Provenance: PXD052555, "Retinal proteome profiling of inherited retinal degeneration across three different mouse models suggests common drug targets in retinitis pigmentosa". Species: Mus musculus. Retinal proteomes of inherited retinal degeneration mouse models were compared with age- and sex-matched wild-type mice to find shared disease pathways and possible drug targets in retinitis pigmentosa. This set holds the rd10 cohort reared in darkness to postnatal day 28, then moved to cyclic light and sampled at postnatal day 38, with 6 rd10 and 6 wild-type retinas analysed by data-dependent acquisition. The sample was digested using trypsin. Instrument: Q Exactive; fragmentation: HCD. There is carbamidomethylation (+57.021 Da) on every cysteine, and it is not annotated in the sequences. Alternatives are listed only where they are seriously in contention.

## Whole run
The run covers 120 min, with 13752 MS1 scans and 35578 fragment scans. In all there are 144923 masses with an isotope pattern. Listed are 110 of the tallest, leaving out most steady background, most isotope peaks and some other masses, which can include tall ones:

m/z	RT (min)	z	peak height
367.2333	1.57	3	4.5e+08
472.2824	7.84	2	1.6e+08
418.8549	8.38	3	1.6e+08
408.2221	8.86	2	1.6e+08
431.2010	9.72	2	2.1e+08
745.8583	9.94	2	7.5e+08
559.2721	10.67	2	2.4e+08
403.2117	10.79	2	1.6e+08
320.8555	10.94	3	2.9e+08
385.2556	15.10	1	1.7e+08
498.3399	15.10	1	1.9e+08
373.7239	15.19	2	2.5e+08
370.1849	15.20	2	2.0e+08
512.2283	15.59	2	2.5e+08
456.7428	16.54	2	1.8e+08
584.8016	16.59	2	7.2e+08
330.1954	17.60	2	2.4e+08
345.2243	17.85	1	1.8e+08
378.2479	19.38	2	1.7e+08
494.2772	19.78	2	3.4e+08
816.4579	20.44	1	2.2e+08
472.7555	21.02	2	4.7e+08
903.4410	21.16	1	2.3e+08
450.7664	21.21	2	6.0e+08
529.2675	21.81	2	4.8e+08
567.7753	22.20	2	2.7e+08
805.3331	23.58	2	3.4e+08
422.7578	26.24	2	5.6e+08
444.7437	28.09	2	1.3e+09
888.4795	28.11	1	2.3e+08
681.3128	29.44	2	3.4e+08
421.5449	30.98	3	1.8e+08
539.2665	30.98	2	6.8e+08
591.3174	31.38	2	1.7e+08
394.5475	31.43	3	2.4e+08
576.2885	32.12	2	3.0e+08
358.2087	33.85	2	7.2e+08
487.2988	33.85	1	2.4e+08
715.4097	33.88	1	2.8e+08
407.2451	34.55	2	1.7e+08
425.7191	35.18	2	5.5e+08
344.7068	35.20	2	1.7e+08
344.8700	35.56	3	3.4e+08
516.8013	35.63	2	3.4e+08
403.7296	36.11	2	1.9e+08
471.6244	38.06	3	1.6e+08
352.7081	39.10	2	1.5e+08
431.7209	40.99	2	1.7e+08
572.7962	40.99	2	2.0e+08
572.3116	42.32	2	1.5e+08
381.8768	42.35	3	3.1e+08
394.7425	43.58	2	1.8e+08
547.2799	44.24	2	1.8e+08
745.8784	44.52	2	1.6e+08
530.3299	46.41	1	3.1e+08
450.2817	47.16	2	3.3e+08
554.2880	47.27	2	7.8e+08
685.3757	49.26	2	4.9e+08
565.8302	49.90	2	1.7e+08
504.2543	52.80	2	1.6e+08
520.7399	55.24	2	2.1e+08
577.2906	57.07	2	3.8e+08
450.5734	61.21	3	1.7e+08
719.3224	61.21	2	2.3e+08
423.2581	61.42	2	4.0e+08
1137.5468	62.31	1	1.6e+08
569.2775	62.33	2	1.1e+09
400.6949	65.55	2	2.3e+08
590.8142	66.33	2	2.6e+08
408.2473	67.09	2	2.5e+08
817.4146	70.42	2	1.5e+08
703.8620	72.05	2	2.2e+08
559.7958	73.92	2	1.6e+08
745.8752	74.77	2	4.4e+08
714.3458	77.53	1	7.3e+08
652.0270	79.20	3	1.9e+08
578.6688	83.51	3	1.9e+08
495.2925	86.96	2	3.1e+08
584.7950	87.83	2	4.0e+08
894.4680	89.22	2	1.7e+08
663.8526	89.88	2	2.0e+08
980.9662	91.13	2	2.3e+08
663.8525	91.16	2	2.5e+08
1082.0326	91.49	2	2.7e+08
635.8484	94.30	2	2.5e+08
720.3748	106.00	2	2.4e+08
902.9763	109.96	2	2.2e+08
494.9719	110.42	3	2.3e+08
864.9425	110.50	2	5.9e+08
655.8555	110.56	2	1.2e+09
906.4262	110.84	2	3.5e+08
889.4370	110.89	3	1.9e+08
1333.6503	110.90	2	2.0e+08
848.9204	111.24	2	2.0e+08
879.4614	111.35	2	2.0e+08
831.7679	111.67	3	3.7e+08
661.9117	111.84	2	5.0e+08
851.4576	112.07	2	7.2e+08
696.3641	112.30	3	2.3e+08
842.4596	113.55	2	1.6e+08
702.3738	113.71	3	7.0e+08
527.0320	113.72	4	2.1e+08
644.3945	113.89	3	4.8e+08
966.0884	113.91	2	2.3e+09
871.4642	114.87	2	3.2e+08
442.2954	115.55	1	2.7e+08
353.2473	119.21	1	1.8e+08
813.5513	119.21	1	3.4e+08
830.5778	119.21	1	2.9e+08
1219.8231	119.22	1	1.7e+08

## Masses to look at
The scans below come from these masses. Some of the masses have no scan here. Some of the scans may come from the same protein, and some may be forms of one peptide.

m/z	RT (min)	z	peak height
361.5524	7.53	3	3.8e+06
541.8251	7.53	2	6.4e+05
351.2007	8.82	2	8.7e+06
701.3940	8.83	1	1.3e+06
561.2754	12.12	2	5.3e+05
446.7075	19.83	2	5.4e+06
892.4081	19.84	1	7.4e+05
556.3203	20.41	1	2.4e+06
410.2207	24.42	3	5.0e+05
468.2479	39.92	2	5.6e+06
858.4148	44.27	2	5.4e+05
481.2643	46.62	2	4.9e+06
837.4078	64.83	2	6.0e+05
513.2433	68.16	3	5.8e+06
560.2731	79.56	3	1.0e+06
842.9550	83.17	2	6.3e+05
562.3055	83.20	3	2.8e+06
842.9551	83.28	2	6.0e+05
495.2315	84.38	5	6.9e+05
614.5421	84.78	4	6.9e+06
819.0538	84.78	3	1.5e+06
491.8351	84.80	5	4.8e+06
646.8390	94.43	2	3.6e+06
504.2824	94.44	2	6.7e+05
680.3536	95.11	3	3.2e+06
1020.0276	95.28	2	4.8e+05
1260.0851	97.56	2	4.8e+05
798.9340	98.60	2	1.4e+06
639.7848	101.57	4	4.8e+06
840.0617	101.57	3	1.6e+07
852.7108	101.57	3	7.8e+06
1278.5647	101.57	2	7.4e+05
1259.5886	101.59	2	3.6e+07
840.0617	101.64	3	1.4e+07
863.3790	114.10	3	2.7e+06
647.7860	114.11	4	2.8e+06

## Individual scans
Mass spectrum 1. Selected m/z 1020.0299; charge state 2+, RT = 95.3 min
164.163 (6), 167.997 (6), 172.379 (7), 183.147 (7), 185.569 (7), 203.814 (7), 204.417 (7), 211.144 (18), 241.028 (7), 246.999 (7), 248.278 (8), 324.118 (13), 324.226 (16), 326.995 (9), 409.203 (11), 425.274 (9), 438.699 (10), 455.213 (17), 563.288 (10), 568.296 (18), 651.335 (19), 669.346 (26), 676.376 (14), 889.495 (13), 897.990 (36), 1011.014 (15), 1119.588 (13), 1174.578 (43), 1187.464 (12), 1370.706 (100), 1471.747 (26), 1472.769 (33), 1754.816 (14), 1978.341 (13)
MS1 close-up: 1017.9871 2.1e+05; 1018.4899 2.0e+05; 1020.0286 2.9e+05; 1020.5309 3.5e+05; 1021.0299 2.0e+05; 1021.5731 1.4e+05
Matched peaks: internal-PL-CO = 183.147, internal-PL = 211.144, b3-H2O = 324.118, internal-PLL = 324.226, internal-PLLT = 425.274, b4 = 455.213, b5 = 568.296, b6-H2O = 651.335, b6 = 669.346, y5 = 676.376, y16++ = 897.990, prec-H2O++ = 1011.014, y10 = 1174.578, y12 = 1370.706, y13 = 1471.747
Candidates, best first:
  EDPLLTPVPASENPFREK, probability 0.90
Protein: Guanine nucleotide-binding protein G(I)/G(S)/G(O) subunit gamma-2 (Gng2, P63213)

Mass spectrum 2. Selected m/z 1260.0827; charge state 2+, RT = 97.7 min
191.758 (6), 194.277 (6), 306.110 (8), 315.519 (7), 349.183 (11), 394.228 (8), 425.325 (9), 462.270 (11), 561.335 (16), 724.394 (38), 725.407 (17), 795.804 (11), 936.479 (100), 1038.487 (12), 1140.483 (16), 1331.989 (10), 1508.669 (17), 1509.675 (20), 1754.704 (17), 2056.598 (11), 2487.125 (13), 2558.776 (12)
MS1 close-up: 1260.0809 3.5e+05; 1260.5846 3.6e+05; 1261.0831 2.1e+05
Matched peaks: y3 = 349.183, y4 = 462.270, y5 = 561.335, y6 = 724.394, y8 = 936.479, y19++ = 1038.487, y14 = 1508.669, y14 M+1 = 1509.675
Candidates, best first:
  TDLNPDNLQGGDDLDPN(deam)YVLSSR, probability 0.90
Protein: Creatine kinase B-type (Ckb, Q04447)

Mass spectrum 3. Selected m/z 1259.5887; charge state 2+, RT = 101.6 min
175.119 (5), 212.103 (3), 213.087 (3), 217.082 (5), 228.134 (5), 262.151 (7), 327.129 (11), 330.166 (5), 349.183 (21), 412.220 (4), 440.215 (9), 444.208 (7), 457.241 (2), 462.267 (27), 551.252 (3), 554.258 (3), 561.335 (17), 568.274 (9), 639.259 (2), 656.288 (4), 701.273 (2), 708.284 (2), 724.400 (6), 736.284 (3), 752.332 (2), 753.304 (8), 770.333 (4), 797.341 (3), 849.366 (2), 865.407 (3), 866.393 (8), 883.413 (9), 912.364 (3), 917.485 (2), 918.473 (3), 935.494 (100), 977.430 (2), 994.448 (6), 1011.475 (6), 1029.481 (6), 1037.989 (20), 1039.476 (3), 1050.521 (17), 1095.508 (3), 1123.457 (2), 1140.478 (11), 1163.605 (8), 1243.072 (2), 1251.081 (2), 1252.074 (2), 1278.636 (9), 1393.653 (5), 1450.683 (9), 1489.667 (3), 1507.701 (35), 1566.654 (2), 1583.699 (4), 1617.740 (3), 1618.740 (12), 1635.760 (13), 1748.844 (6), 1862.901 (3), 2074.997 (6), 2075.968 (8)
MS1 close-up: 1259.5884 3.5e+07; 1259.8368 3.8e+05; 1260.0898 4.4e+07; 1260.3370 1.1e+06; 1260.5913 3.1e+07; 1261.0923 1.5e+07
Relative to scan 2, this peptide measures about 0.99 Da lighter. Shared peaks include that scan's y3, y4, y5 and y6. Moved by the same mass, divided by the ion's charge: scan 2's y8 to 935.494, y14 to 1507.701, y19++ to 1037.989.
Matched peaks: y1 = 175.119, internal-NP = 212.103, internal-PD = 213.087, b2 = 217.082, internal-LN = 228.134, y2 = 262.151, internal-NPD = 327.129, b3 = 330.166, y3 = 349.183, internal-DLNP = 440.215, b4 = 444.208, y4 = 462.267, y5 = 561.335, internal-PDNLQ = 568.274, b6-NH3 = 639.259, b6 = 656.288, y6 = 724.400, b7-NH3 = 753.304, b7 = 770.333, b8-H2O = 865.407, b8-NH3 = 866.393, b8 = 883.413, y8-H2O = 917.485, y8-NH3 = 918.473, y8 = 935.494, b9-NH3 = 994.448, b9 = 1011.475, y19-NH3++ = 1029.481, y19++ = 1037.989, y9 = 1050.521, y10 = 1163.605, prec-NH3++ = 1251.081, y11 = 1278.636, y12 = 1393.653, y13 = 1450.683, y14 = 1507.701, b15-NH3 = 1566.654, y15-H2O = 1617.740, y15-NH3 = 1618.740, y15 = 1635.760, y16 = 1748.844, y17 = 1862.901
Candidates, best first:
  TDLNPDNLQGGDDLDPNYVLSSR, probability 0.99
Protein: Creatine kinase B-type (Ckb, Q04447)

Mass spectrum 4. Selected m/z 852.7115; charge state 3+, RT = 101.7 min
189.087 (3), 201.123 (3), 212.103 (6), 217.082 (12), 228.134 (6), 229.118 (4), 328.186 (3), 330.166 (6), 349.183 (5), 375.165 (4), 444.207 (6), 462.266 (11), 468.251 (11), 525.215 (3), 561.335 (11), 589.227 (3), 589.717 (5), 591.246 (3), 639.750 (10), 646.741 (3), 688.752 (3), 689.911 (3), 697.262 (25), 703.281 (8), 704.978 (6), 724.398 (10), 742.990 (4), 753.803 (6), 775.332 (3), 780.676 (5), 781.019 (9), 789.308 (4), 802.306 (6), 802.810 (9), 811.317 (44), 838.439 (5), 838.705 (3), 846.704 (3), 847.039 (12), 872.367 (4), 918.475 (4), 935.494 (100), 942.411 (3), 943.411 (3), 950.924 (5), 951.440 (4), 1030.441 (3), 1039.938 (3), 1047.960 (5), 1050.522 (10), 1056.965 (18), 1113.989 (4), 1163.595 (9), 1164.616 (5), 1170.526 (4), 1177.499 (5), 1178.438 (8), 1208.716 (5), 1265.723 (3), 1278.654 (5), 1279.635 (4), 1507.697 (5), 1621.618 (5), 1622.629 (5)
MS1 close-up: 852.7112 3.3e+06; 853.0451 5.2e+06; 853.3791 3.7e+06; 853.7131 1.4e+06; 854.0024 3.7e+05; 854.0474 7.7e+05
Compared with scan 3, this peptide measures about 37.95 Da heavier. The peaks in common include that scan's y3, y4, y5, y6, y8, y9, y10 and y14. Shifted by that mass, divided by the ion's charge: that scan's y19++ to 1056.965.
Matched peaks: a2 = 189.087, internal-LS = 201.123, internal-NP = 212.103, b2 = 217.082, internal-LN = 228.134, internal-DL = 229.118, b3 = 330.166, y3 = 349.183, internal-PNY = 375.165, b4 = 444.207, y4 = 462.266, y8++ = 468.251, y5 = 561.335, y6 = 724.398, y20+++ = 742.990, y7 = 838.439, prec-H2O+++ = 846.704, prec-NH3+++ = 847.039, y8-NH3 = 918.475, y8 = 935.494, y19-H2O++ = 1047.960, y9 = 1050.522, y19++ = 1056.965, y20++ = 1113.989, y10 = 1163.595, y21++ = 1170.526, y14 = 1507.697, b15 = 1621.618, b15 M+1 = 1622.629
Candidates, best first:
  TDLNPDNLQGGDDLDPNYVLSSR + a calcium ion in place of two protons (+37.947 Da) (site open), probability 0.90
Protein: Creatine kinase B-type (Ckb, Q04447)

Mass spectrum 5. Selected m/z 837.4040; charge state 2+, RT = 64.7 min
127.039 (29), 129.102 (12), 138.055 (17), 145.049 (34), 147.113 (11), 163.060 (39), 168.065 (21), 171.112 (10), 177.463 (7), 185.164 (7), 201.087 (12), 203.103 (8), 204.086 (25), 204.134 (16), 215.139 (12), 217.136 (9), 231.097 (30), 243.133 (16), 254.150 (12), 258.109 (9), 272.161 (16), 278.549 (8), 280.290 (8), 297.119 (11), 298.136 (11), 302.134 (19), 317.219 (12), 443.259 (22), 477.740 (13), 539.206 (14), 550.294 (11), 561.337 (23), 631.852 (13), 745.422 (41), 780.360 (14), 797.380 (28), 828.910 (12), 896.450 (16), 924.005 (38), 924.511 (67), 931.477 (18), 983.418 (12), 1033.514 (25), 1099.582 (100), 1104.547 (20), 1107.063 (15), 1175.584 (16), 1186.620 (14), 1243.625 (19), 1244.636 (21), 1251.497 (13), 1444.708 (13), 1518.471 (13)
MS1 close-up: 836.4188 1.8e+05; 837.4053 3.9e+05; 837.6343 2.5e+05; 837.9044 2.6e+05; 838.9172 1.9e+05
Matched peaks: y1-H2O = 129.102, y1 = 147.113, a2 = 203.103, y2 = 204.134, b2 = 231.097, internal-AEG = 258.109, b3 = 302.134, y3 = 317.219, y11++ = 550.294, y5 = 561.337, y7 = 745.422, y9 = 931.477, y11 = 1099.582, y12 = 1186.620, y13 = 1243.625, y13 M+1 = 1244.636
Candidates, best first:
  TEAEGSPAGEPSPFLGK, probability 0.99
Protein: Zinc finger protein castor homolog 1 (Casz1, Q9CWL2)

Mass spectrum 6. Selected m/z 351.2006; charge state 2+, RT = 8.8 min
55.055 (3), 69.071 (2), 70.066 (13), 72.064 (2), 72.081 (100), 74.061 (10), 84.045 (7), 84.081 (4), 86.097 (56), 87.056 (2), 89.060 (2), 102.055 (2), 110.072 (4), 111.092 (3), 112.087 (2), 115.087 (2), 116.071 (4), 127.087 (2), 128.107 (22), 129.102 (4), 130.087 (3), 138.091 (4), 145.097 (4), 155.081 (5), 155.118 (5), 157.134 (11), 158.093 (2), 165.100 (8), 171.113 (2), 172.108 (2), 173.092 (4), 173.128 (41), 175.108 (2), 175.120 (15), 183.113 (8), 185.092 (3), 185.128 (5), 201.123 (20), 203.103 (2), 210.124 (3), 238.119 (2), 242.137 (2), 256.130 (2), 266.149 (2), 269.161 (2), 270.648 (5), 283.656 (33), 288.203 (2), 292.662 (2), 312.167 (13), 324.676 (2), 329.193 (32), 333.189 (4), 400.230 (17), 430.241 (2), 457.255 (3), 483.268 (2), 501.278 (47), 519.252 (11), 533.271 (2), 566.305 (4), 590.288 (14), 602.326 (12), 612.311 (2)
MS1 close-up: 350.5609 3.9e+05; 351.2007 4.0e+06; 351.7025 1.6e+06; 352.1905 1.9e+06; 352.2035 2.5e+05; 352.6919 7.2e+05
Matched peaks: imm(P) = 70.066, imm(V) = 72.081, imm(T) = 74.061, imm(R-NH3) = 112.087, internal-PG-CO = 127.087, internal-TA-CO = 145.097, internal-PG = 155.081, y1-NH3 = 158.093, internal-TA = 173.092, a2 = 173.128, internal-TT-CO = 175.108, y1 = 175.120, b2-H2O = 183.113, internal-TT-H2O = 185.092, b2 = 201.123, internal-TT = 203.103, y5-H2O++ = 242.137, y6-H2O++ = 292.662, y3-NH3 = 312.167, y3 = 329.193, y4 = 400.230, y5-H2O = 483.268, y5 = 501.278, y6 = 602.326
Candidates, best first:
  VTTAPGR, probability 0.99
Protein: High mobility group protein HMG-I/HMG-Y (Hmga1, P17095)

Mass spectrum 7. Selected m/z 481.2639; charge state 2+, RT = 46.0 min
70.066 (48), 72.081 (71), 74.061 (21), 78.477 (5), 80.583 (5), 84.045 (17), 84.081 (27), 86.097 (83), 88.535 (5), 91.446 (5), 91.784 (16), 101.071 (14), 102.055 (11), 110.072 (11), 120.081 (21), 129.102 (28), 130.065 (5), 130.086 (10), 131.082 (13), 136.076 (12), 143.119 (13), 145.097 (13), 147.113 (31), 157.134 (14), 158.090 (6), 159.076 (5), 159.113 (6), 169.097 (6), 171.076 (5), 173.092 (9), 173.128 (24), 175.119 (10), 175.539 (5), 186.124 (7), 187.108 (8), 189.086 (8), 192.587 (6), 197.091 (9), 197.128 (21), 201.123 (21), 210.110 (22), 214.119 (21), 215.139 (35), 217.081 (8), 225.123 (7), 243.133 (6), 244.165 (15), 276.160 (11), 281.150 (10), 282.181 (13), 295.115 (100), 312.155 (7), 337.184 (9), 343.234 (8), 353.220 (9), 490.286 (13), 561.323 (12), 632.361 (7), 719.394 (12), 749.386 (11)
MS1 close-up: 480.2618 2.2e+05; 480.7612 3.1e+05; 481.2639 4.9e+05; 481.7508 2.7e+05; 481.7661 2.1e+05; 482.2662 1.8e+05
Matched peaks: imm(T) = 74.061, imm(E-H2O) = 84.045, imm(K-NH3) = 84.081, imm(L/I) = 86.097, a1 = 102.055, y1-H2O = 129.102, y1-NH3 = 130.086, y1 = 147.113, a2 = 215.139, b2-H2O = 225.123, b2 = 243.133, b3-H2O = 312.155, y4 = 490.286, y5 = 561.323, y6 = 632.361, y7 = 719.394
Candidates, best first:
  ELSAATLEK, probability 0.99
Protein: Surfeit locus protein 6 (Surf6, P70279)

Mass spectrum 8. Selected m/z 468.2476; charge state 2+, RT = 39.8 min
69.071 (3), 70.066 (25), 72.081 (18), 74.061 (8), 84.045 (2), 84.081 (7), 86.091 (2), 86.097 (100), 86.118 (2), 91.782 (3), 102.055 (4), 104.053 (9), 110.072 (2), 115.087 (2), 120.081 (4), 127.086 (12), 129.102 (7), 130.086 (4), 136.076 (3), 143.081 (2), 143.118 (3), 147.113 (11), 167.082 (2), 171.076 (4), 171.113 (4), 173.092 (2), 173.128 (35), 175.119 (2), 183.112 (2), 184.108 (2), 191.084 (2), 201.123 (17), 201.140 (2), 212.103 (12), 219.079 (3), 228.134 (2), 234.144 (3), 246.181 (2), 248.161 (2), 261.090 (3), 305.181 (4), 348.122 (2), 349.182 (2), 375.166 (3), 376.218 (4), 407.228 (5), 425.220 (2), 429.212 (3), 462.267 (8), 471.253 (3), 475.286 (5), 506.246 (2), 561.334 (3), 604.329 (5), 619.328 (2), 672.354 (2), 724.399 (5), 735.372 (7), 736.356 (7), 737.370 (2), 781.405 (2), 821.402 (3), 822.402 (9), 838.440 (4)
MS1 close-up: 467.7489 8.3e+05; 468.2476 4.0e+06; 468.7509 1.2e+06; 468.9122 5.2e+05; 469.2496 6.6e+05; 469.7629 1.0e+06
Matched peaks: imm(V) = 72.081, imm(E-H2O) = 84.045, imm(K-NH3) = 84.081, imm(L/I) = 86.097, imm(E) = 102.055, imm(M) = 104.053, internal-AA-CO = 115.087, y1-H2O = 129.102, y1-NH3 = 130.086, internal-AA = 143.081, internal-VA-CO = 143.118, y1 = 147.113, internal-VA = 171.113, a2 = 173.128, b2-H2O = 183.112, internal-SM-CO = 191.084, b2 = 201.123, internal-SM = 219.079, y2 = 234.144, internal-ME = 261.090, y3 = 305.181, internal-SME = 348.122, y4 = 376.218, y5 = 475.286, y6 = 604.329, y7 = 735.372, y8 = 822.402
Candidates, best first:
  ISMEVAASK, probability 0.99
Protein: 1-acyl-sn-glycerol-3-phosphate acyltransferase gamma (Agpat3, Q9D517)

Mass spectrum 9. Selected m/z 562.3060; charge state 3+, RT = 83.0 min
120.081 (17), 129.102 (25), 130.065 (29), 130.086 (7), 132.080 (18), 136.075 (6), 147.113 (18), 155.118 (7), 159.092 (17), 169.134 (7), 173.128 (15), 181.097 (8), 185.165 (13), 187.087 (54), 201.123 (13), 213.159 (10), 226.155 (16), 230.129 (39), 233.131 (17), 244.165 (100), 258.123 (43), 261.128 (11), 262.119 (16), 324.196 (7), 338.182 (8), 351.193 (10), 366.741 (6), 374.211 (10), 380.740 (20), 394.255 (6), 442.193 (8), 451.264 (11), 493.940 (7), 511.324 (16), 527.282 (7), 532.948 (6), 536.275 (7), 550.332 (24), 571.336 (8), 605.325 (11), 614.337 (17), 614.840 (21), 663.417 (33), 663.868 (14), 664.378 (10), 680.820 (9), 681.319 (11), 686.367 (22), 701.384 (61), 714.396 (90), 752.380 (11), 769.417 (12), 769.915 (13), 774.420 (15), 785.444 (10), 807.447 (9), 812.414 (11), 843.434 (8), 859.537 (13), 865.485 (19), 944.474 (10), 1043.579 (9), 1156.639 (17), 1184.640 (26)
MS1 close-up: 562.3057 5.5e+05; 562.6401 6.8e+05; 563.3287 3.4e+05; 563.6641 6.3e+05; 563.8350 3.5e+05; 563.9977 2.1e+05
Matched peaks: y1-H2O = 129.102, y1-NH3 = 130.086, y1 = 147.113, imm(W) = 159.092, internal-TV-CO = 173.128, internal-TV = 201.123, y2-H2O = 226.155, a2 = 230.129, y2 = 244.165, b2 = 258.123, y6++ = 351.193, b9-H2O++ = 527.282, b9++ = 536.275, y10-H2O++ = 605.325, y10++ = 614.337, y10++ M+1 = 614.840, y11++ = 663.868, y6 = 701.384, y12++ = 714.396, b13++ = 769.915, y13++ = 807.447
Candidates, best first:
  AWTVEQLRSEQLPK, probability 0.99
Protein: Peptidyl-prolyl cis-trans isomerase FKBP3 (Fkbp3, Q62446)

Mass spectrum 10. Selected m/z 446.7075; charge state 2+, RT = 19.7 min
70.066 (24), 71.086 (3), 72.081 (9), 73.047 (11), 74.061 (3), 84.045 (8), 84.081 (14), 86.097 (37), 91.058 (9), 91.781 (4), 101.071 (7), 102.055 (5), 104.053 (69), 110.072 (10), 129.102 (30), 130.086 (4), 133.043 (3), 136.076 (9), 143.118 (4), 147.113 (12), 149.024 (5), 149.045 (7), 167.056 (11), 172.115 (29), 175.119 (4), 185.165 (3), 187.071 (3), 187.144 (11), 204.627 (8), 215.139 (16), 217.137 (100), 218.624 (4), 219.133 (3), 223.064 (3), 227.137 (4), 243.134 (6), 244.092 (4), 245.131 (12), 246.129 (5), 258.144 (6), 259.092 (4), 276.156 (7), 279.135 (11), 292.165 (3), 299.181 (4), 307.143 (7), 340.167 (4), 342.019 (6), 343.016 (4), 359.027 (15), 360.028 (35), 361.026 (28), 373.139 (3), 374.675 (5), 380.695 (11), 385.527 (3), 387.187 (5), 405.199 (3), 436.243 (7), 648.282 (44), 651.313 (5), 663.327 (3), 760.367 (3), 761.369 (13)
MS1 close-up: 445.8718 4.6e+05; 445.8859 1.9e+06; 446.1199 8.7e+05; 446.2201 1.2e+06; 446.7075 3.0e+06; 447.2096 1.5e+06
Matched peaks: imm(E-H2O) = 84.045, imm(K-NH3) = 84.081, imm(L/I) = 86.097, imm(E) = 102.055, imm(M) = 104.053, y1-H2O = 129.102, y1-NH3 = 130.086, y1 = 147.113, internal-GE = 187.071, a2 = 217.137, internal-GGE = 244.092, b2 = 245.131, y2-H2O = 258.144, internal-EE = 259.092, y2 = 276.156, y3-H2O = 387.187, y3 = 405.199, y6 = 648.282, y7 = 761.369
Candidates, best first:
  MLGGEEEK, probability 0.99
Protein: Complexin-2 (Cplx2, P84086)

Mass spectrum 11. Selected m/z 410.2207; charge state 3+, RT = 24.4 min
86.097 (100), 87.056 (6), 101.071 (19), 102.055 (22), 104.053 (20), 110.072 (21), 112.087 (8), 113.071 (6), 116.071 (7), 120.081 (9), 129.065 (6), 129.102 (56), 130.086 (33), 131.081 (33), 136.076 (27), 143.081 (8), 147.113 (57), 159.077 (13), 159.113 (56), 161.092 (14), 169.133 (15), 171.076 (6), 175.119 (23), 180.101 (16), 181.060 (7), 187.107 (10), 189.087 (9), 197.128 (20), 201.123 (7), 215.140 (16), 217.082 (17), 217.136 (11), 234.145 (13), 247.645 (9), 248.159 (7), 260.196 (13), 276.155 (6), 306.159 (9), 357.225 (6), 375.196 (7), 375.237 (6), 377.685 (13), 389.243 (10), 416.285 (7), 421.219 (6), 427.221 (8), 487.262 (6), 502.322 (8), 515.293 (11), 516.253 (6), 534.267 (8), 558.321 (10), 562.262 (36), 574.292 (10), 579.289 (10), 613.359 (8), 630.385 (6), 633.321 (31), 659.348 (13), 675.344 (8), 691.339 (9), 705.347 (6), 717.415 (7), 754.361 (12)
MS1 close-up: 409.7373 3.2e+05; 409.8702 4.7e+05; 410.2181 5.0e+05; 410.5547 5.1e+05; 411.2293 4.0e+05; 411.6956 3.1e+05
Matched peaks: imm(L/I) = 86.097, imm(E) = 102.055, imm(M) = 104.053, imm(H) = 110.072, imm(R-NH3) = 112.087, y1-H2O = 129.102, y1-NH3 = 130.086, y1 = 147.113, y4-NH3++ = 180.101, y2 = 234.145, b4++ = 247.645, b2-H2O = 276.155, internal-RIS = 357.225, b6++ = 377.685, b3-H2O = 389.243, b7++ = 427.221, b6 = 754.361
Candidates, best first:
  HRISMEVAASK, probability 0.99
Protein: 1-acyl-sn-glycerol-3-phosphate acyltransferase gamma (Agpat3, Q9D517)

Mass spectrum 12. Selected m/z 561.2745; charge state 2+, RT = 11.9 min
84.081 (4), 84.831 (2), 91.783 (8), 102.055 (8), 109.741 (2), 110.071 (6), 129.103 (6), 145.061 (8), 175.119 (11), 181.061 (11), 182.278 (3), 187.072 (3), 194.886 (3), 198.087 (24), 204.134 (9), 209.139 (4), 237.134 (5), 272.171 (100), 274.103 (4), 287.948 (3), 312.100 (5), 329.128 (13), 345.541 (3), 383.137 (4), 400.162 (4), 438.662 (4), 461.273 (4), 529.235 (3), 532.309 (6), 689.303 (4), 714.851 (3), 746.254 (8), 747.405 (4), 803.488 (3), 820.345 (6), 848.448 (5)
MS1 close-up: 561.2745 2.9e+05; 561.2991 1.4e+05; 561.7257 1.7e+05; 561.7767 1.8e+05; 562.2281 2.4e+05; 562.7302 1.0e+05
Matched peaks: imm(K-NH3) = 84.081, imm(E) = 102.055, y1-H2O = 129.103, b2 = 145.061, y2 = 204.134, b3 = 274.103, y5 = 461.273, y6 = 532.309, y8 = 747.405, y9 = 848.448
Candidates, best first:
  SGETSQASAVGK, probability 0.90
Protein: Ankyrin-2 (Ank2, Q8C8R3)

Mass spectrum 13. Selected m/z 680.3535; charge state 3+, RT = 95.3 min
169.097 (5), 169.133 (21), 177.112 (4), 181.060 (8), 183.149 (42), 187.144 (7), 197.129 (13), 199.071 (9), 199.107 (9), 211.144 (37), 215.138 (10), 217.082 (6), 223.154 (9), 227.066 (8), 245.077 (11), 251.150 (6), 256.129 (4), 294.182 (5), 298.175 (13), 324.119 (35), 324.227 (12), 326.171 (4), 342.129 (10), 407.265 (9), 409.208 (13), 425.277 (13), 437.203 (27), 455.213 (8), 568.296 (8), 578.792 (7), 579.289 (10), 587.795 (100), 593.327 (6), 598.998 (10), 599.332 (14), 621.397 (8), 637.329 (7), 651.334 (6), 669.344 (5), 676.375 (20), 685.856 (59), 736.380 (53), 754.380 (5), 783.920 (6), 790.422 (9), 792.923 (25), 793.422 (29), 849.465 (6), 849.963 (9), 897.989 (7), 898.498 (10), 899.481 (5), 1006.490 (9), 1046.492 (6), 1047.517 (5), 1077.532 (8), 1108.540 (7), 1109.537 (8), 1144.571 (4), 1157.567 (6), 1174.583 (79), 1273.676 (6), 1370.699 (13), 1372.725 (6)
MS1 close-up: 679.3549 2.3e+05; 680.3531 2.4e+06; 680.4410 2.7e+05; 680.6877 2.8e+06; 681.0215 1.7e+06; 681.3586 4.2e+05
The same neutral mass as scan 1, at another charge and at about the same time. Shared peaks include that scan's b4, b5, b6, y5, y10, y12 and y16++.
Matched peaks: internal-PA = 169.097, internal-PV-CO = 169.133, internal-PL-CO = 183.149, internal-LT-CO = 187.144, internal-PV = 197.129, internal-TP = 199.107, internal-PL = 211.144, internal-LT = 215.138, a2 = 217.082, b2-H2O = 227.066, b2 = 245.077, internal-PAS = 256.129, internal-PVP = 294.182, internal-TPV = 298.175, b3-H2O = 324.119, internal-PLL = 324.227, internal-DPL = 326.171, b3 = 342.129, internal-PLLT = 425.277, b4-H2O = 437.203, b4 = 455.213, b5 = 568.296, y10-H2O++ = 578.792, y10-H2O++ M+1 = 579.289, y10++ = 587.795, y16+++ = 598.998, y16+++ M+1 = 599.332, internal-PLLTPV = 621.397, y11++ = 637.329, b6-H2O = 651.334, b6 = 669.344, y5 = 676.375, y12++ = 685.856, y13++ = 736.380, y14-H2O++ = 783.920, y6 = 790.422, y14++ = 792.923, y14++ M+1 = 793.422, y15++ = 849.465, y15++ M+1 = 849.963, y16++ = 897.989, y16++ M+1 = 898.498, y8 = 1006.490, y9 = 1077.532, y10-NH3 = 1157.567, y10 = 1174.583, y12 = 1370.699
Candidates, best first:
  EDPLLTPVPASENPFREK, probability 0.99
Protein: Guanine nucleotide-binding protein G(I)/G(S)/G(O) subunit gamma-2 (Gng2, P63213)

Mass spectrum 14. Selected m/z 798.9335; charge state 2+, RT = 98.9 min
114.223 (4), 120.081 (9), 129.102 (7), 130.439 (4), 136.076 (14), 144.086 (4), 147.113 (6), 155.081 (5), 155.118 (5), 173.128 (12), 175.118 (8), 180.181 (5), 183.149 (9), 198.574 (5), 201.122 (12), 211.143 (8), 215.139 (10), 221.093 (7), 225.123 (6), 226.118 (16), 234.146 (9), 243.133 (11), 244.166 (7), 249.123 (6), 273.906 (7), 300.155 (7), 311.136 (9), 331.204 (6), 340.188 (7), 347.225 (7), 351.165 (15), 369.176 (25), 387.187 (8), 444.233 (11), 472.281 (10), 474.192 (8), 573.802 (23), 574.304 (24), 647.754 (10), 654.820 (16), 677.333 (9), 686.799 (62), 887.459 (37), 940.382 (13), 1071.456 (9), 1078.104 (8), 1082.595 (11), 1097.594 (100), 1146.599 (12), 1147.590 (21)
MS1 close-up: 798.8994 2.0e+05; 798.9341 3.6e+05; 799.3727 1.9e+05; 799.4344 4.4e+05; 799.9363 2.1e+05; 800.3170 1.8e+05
Matched peaks: y1 = 175.118, a2 = 215.139, b2-H2O = 225.123, b2 = 243.133, b3 = 300.155, b4-H2O = 369.176, b4 = 387.187, y8++ = 444.233, y8 = 887.459, y10 = 1097.594
Candidates, best first:
  ELGSLPLPLSASEQR, probability 0.99
Protein: Syntaxin-12 (Stx12, Q9ER00)

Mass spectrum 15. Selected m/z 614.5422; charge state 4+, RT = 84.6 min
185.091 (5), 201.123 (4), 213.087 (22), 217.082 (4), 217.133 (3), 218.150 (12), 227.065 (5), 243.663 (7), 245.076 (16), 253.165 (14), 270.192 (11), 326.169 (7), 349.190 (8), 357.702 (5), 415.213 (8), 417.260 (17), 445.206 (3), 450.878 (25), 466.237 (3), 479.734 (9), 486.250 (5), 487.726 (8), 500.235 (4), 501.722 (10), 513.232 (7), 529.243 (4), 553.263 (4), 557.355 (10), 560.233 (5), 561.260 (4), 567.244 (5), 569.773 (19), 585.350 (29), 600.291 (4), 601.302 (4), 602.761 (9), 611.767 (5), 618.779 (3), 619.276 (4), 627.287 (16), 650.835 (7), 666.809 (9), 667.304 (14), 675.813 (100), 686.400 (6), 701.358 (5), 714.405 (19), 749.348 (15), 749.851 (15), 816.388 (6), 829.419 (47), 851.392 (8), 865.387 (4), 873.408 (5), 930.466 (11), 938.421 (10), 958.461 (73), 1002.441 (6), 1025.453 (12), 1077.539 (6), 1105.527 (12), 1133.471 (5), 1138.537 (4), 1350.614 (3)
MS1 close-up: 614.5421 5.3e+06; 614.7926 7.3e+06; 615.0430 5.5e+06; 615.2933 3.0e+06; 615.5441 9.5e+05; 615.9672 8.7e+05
Matched peaks: internal-PD-CO = 185.091, y2-NH3 = 201.123, internal-PD = 213.087, internal-ED-CO = 217.082, y2 = 218.150, internal-ED-H2O = 227.065, internal-ED = 245.076, b2-NH3 = 253.165, b2 = 270.192, internal-PDL = 326.169, y3 = 349.190, b6++ = 357.702, b7++ = 415.213, b3 = 417.260, internal-FPAE = 445.206, y12+++ = 450.878, b8++ = 479.734, y4 = 486.250, internal-PDLSS = 500.235, y9++ = 513.232, b9++ = 553.263, a5 = 557.355, y10-NH3++ = 561.260, y10++ = 569.773, b5 = 585.350, y5 = 600.291, y11-NH3++ = 618.779, y11-NH3++ M+1 = 619.276, y11++ = 627.287, y12-H2O++ = 666.809, y12-NH3++ = 667.304, y12++ = 675.813, y13++ = 749.348, y13++ M+1 = 749.851, b7 = 829.419, y7 = 851.392, a8 = 930.466, y8 = 938.421, b8 = 958.461, y9 = 1025.453, a9 = 1077.539, b9 = 1105.527, y10 = 1138.537, y12 = 1350.614
Candidates, best first:
  LRFPAEDEFPDLSSHNNHMAK, probability 0.99
Protein: Creatine kinase B-type (Ckb, Q04447)

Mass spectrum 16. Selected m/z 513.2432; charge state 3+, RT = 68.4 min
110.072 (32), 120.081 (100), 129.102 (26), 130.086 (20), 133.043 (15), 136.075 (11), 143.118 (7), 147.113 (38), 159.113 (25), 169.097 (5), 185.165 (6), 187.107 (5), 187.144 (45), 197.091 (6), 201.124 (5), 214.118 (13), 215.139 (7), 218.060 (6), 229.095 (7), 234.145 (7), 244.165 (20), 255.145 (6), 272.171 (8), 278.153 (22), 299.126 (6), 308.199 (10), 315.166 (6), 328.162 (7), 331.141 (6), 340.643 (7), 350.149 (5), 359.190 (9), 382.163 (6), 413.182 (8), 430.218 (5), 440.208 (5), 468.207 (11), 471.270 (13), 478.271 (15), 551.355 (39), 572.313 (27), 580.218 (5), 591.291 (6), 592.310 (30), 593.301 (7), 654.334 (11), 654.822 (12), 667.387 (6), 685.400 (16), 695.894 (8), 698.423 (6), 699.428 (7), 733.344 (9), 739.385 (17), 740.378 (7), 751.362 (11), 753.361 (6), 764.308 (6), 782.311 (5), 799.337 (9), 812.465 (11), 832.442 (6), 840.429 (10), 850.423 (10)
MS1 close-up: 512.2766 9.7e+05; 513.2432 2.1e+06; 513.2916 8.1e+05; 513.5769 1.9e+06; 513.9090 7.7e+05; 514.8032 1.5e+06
Matched peaks: imm(H) = 110.072, imm(F) = 120.081, y1-H2O = 129.102, y1-NH3 = 130.086, a1 = 133.043, y1 = 147.113, internal-SI = 201.124, b2 = 218.060, y2 = 278.153, b5++ = 299.126, internal-NSI = 315.166, b3 = 331.141, b6-H2O++ = 340.643, a4 = 440.208, b4 = 468.207, y4 = 478.271, y5 = 592.310, y6 = 739.385, b7 = 799.337, y7 = 840.429
Candidates, best first:
  CGIHETTFNSIMK, probability 0.99
Protein: Actin, cytoplasmic 2 (Actg1, P63260) (or a close relative)

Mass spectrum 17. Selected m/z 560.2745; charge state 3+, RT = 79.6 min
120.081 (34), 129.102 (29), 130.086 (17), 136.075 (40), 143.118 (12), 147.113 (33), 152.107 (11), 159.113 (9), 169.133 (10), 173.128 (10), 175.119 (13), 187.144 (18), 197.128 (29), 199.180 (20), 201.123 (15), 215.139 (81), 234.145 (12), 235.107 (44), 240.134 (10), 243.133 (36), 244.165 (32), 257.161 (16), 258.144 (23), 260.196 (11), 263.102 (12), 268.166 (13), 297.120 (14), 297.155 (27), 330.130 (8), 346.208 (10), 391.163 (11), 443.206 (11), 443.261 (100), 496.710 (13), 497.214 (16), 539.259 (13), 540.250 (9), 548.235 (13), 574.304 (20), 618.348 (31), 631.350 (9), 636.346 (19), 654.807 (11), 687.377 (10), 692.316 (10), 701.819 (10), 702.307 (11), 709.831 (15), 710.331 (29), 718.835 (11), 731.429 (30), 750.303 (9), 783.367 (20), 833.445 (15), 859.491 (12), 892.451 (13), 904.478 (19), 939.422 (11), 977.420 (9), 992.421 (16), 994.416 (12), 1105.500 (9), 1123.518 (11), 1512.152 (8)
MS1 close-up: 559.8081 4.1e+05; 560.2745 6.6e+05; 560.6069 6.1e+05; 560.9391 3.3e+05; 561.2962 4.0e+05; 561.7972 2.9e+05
Matched peaks: y1-H2O = 129.102, y1-NH3 = 130.086, y1 = 147.113, a2 = 215.139, b2 = 243.133, y2-H2O = 257.161, y2-NH3 = 258.144, internal-PAQ = 297.155, y3 = 346.208, y4 = 443.261, y5 = 574.304, y12++ = 654.807, y6 = 687.377, y13-H2O++ = 709.831, y13-NH3++ = 710.331, y13++ = 718.835, y14++ = 783.367, y8 = 939.422, b9 = 992.421, b10 = 1105.500
Candidates, best first:
  LEQGQAIDDLMPAQK + a sodium ion in place of a proton (+21.982 Da) (site open), probability 0.90
Protein: Creatine kinase B-type (Ckb, Q04447)

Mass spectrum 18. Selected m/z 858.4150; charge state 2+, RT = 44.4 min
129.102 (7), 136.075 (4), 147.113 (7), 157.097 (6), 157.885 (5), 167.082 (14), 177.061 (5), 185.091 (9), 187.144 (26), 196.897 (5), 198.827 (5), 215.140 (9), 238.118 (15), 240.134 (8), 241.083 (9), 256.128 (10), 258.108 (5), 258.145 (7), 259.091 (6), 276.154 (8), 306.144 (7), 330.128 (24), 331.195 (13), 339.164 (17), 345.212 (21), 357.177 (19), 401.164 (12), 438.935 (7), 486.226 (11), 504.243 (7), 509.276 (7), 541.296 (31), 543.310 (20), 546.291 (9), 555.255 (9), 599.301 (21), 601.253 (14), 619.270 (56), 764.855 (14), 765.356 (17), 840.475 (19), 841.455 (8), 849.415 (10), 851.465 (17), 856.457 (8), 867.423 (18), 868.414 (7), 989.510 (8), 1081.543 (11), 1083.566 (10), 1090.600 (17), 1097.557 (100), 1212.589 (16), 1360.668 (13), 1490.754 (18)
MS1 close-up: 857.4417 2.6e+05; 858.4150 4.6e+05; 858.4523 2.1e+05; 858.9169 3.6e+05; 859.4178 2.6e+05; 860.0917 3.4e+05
Matched peaks: y1-H2O = 129.102, y1 = 147.113, a2 = 157.097, b2-H2O = 167.082, b2 = 185.091, b3-H2O = 238.118, b3 = 256.128, b4-H2O = 339.164, y3 = 345.212, b4 = 357.177, b5 = 504.243, y5 = 543.310, internal-PGSGQQ = 555.255, b6-H2O = 601.253, b6 = 619.270, prec-H2O++ = 849.415, y8 = 856.457, y11 = 1097.557, y12 = 1212.589
Candidates, best first:
  PSATFDPGSGQQPTPTK, probability 0.99
Protein: Zinc finger protein castor homolog 1 (Casz1, Q9CWL2)

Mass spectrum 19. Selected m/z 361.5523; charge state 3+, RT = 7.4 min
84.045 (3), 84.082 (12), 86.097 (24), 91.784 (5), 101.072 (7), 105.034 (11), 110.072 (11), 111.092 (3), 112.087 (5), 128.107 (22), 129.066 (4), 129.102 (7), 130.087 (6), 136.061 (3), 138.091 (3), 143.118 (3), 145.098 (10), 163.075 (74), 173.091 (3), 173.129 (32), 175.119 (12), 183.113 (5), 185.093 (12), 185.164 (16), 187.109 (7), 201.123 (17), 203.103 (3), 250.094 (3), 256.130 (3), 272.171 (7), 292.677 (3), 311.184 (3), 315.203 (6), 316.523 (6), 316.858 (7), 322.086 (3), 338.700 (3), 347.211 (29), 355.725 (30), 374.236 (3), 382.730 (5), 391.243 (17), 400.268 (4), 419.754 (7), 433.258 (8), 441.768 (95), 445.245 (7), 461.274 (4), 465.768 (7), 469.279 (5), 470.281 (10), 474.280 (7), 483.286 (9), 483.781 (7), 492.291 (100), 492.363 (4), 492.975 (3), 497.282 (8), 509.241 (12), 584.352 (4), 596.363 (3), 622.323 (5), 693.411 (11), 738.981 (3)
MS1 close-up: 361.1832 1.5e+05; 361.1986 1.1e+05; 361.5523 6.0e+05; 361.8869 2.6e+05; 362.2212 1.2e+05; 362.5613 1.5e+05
Matched peaks: imm(K-NH3) = 84.082, imm(R-NH3) = 112.087, internal-TA-CO = 145.098, internal-TA = 173.091, a2 = 173.129, y1 = 175.119, b2-H2O = 183.113, internal-TT-H2O = 185.093, b2 = 201.123, internal-TT = 203.103, y2 = 272.171, internal-PGR = 311.184, y6-NH3++ = 347.211, y6++ = 355.725, y7-NH3++ = 382.730, y7++ = 391.243, y3 = 400.268, y8-NH3++ = 433.258, y8++ = 441.768, y9-H2O++ = 483.286, y9-NH3++ = 483.781, y9++ = 492.291, y5-NH3 = 596.363, y6-NH3 = 693.411
Candidates, best first:
  VTTAPGRKPR, probability 0.99
Protein: High mobility group protein HMG-I/HMG-Y (Hmga1, P17095)

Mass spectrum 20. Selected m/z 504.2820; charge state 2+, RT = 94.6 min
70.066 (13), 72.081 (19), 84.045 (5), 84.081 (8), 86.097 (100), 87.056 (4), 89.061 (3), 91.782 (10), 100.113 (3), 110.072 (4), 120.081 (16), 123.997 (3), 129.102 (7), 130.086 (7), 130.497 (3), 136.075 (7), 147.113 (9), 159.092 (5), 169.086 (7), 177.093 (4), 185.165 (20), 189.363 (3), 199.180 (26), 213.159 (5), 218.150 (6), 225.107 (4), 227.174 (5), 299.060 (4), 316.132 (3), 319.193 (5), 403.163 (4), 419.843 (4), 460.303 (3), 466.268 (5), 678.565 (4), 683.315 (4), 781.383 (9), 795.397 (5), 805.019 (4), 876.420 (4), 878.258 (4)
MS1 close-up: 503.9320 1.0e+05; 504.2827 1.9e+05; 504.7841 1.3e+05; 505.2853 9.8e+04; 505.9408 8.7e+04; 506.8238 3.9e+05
Matched peaks: imm(E-H2O) = 84.045, imm(K-NH3) = 84.081, imm(L/I) = 86.097, imm(F) = 120.081, y1-H2O = 129.102, y1-NH3 = 130.086, y1 = 147.113, imm(W) = 159.092, a2 = 199.180, y2 = 218.150, b2 = 227.174, y3 = 319.193, y4 = 466.268, y6 = 781.383
Candidates, best first:
  IIEWFTAK, probability 0.99
Protein: Ectonucleotide pyrophosphatase/phosphodiesterase family member 5 (Enpp5, Q9EQG7)

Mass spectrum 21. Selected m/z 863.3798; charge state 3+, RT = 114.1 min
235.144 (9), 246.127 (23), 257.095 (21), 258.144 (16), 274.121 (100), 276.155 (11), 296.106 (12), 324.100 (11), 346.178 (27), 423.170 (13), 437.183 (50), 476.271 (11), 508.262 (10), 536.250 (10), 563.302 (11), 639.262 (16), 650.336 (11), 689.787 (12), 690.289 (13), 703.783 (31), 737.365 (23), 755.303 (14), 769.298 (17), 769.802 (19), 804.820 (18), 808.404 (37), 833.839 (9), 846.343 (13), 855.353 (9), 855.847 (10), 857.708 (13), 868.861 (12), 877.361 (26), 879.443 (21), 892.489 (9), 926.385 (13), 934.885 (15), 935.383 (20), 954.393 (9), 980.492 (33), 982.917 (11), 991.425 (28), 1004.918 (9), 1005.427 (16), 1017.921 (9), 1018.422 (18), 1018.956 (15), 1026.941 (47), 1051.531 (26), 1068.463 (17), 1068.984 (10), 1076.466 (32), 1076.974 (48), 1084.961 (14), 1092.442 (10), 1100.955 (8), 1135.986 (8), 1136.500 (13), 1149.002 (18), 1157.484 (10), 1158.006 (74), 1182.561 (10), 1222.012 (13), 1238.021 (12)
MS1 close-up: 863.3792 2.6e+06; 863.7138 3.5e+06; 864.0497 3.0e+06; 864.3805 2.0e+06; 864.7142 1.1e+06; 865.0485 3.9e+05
Matched peaks: a2 = 246.127, y2-H2O = 258.144, b2 = 274.121, y2 = 276.155, internal-CY-CO = 296.106, internal-CY = 324.100, internal-CYV = 423.170, b3 = 437.183, y4 = 476.271, a4 = 508.262, b4 = 536.250, y5 = 563.302, y6 = 650.336, y7 = 737.365, y8 = 808.404, prec-NH3+++ = 857.708, y9 = 879.443, y17++ = 934.885, y17++ M+1 = 935.383, y10 = 980.492, y18-NH3++ = 982.917, y18++ = 991.425, y19-NH3++ = 1018.422, y19++ = 1026.941, y11 = 1051.531, y20++ = 1076.466, y20++ M+1 = 1076.974, y21-H2O++ = 1149.002, y21++ = 1158.006, y12 = 1182.561, y22++ = 1238.021
Candidates, best first:
  LCYVALDFEQEMATAASSSSLEK + a calcium ion in place of two protons (+37.947 Da) (site open), probability 0.90
Protein: Actin, cytoplasmic 2 (Actg1, P63260) (or a close relative)

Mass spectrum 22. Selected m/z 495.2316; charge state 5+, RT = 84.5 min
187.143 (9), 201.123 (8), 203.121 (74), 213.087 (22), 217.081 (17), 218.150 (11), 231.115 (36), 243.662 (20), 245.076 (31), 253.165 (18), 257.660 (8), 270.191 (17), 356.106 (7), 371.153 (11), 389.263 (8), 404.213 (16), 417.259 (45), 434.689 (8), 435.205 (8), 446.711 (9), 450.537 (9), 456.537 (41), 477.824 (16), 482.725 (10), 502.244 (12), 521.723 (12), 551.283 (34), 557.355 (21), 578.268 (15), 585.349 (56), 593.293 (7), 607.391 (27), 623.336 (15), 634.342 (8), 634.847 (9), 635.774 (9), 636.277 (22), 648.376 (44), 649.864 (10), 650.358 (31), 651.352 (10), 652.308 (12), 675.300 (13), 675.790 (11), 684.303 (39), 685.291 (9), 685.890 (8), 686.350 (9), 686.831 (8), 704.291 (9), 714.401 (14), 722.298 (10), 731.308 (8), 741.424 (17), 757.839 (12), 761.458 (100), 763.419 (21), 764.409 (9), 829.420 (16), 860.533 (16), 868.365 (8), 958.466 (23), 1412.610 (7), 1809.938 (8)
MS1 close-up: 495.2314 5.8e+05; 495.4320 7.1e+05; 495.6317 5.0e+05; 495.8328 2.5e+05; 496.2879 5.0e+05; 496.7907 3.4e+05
Against scan 15, this peptide measures about 16.98 Da heavier. Shared peaks include scan 15's b2, b3, b5, b7, b8 and y2. Moved by the same mass, divided by the ion's charge: scan 15's y7 to 868.365, y9++ to 521.723, y10++ to 578.268, y11++ to 635.774, y12++ to 684.303.
Matched peaks: y2-NH3 = 201.123, y2 = 218.150, b2-NH3 = 253.165, b4++ = 257.660, b2 = 270.191, a3 = 389.263, b3 = 417.259, y7++ = 434.689, y12+++ = 456.537, y4 = 502.244, y9++ = 521.723, a5 = 557.355, y10++ = 578.268, b5 = 585.349, y11++ = 635.774, y12-CH4SO++ = 652.308, y12-H2O++ = 675.300, y12-NH3++ = 675.790, y12++ = 684.303, b6 = 714.401, y6 = 731.308, y13++ = 757.839, b7 = 829.420, y7 = 868.365, b8 = 958.466
Candidates, best first:
  LRFPAEDEFPDLSSHNN(deam)HM(ox)AK, probability 0.55
  LRFPAEDEFPDLSSHN(deam)NHM(ox)AK, probability 0.45
Localization is not certain.
Protein: Creatine kinase B-type (Ckb, Q04447)

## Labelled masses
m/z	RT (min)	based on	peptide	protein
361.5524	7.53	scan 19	VTTAPGRKPR	Hmga1
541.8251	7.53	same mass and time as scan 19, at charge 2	VTTAPGRKPR	Hmga1
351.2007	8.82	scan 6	VTTAPGR	Hmga1
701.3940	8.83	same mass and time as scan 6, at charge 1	VTTAPGR	Hmga1
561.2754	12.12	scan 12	SGETSQASAVGK	Ank2
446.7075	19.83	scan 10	MLGGEEEK	Cplx2
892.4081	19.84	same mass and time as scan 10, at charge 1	MLGGEEEK	Cplx2
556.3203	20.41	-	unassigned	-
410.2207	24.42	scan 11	HRISMEVAASK	Agpat3
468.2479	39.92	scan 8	ISMEVAASK	Agpat3
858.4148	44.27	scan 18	PSATFDPGSGQQPTPTK	Casz1
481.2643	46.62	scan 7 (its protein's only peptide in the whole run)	ELSAATLEK	Surf6 (rests on one peptide)
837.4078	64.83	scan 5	TEAEGSPAGEPSPFLGK	Casz1
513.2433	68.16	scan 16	CGIHETTFNSIMK	Actg1 (or a close relative)
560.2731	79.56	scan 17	LEQGQAIDDLMPAQK with a sodium ion in place of a proton (+21.982 Da); the site is not settled	Ckb
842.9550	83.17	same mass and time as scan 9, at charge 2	AWTVEQLRSEQLPK	Fkbp3
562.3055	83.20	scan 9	AWTVEQLRSEQLPK	Fkbp3
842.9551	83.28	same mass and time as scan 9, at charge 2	AWTVEQLRSEQLPK	Fkbp3
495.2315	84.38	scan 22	LRFPAEDEFPDLSSHNN(deam)HM(ox)AK (site uncertain)	Ckb
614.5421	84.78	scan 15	LRFPAEDEFPDLSSHNNHMAK	Ckb
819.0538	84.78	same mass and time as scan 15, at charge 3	LRFPAEDEFPDLSSHNNHMAK	Ckb
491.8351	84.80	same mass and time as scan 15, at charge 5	LRFPAEDEFPDLSSHNNHMAK	Ckb
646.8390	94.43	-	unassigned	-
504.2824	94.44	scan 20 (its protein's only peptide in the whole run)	IIEWFTAK	Enpp5 (rests on one peptide)
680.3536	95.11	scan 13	EDPLLTPVPASENPFREK	Gng2
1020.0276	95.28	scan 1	EDPLLTPVPASENPFREK	Gng2
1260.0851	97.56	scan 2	TDLNPDNLQGGDDLDPN(deam)YVLSSR	Ckb
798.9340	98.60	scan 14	ELGSLPLPLSASEQR	Stx12
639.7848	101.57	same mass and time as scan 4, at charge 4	TDLNPDNLQGGDDLDPNYVLSSR with a calcium ion in place of two protons (+37.947 Da); the site is not settled	Ckb
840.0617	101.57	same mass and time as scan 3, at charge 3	TDLNPDNLQGGDDLDPNYVLSSR	Ckb
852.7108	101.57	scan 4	TDLNPDNLQGGDDLDPNYVLSSR and a calcium ion in place of two protons (+37.947 Da), position not fixed by the fragments	Ckb
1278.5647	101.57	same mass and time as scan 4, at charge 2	TDLNPDNLQGGDDLDPNYVLSSR, carrying a calcium ion in place of two protons (+37.947 Da) at an undetermined site	Ckb
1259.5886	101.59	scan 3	TDLNPDNLQGGDDLDPNYVLSSR	Ckb
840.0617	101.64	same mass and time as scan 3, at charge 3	TDLNPDNLQGGDDLDPNYVLSSR	Ckb
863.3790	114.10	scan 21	LCYVALDFEQEMATAASSSSLEK, carrying a calcium ion in place of two protons (+37.947 Da) at an undetermined site	Actg1 (or a close relative)
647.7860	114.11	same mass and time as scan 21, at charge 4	LCYVALDFEQEMATAASSSSLEK with a calcium ion in place of two protons (+37.947 Da); the site is not settled	Actg1 (or a close relative)

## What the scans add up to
- Scans 2, 3, 4, 15, 17 and 22: 3 peptides of Creatine kinase B-type (Ckb, Q04447). These scans cover residues 12-32, 108-130 and 367-381 of its 381 residues.
- Scans 5 and 18: 2 peptides of Zinc finger protein castor homolog 1 (Casz1, Q9CWL2). These scans cover residues 888-904 and 976-992 of its 1761 residues.
- Scans 6 and 19: 2 peptides of High mobility group protein HMG-I/HMG-Y (Hmga1, P17095). These scans cover residues 75-84 of its 107 residues.
- Scans 8 and 11: 2 peptides of 1-acyl-sn-glycerol-3-phosphate acyltransferase gamma (Agpat3, Q9D517). These scans cover residues 185-195 of its 376 residues.
- Scans 16 and 21: 2 peptides of Actin, cytoplasmic 2 (Actg1, P63260). These scans cover residues 216-238 and 272-284 of its 375 residues. Each could also come from a close relative.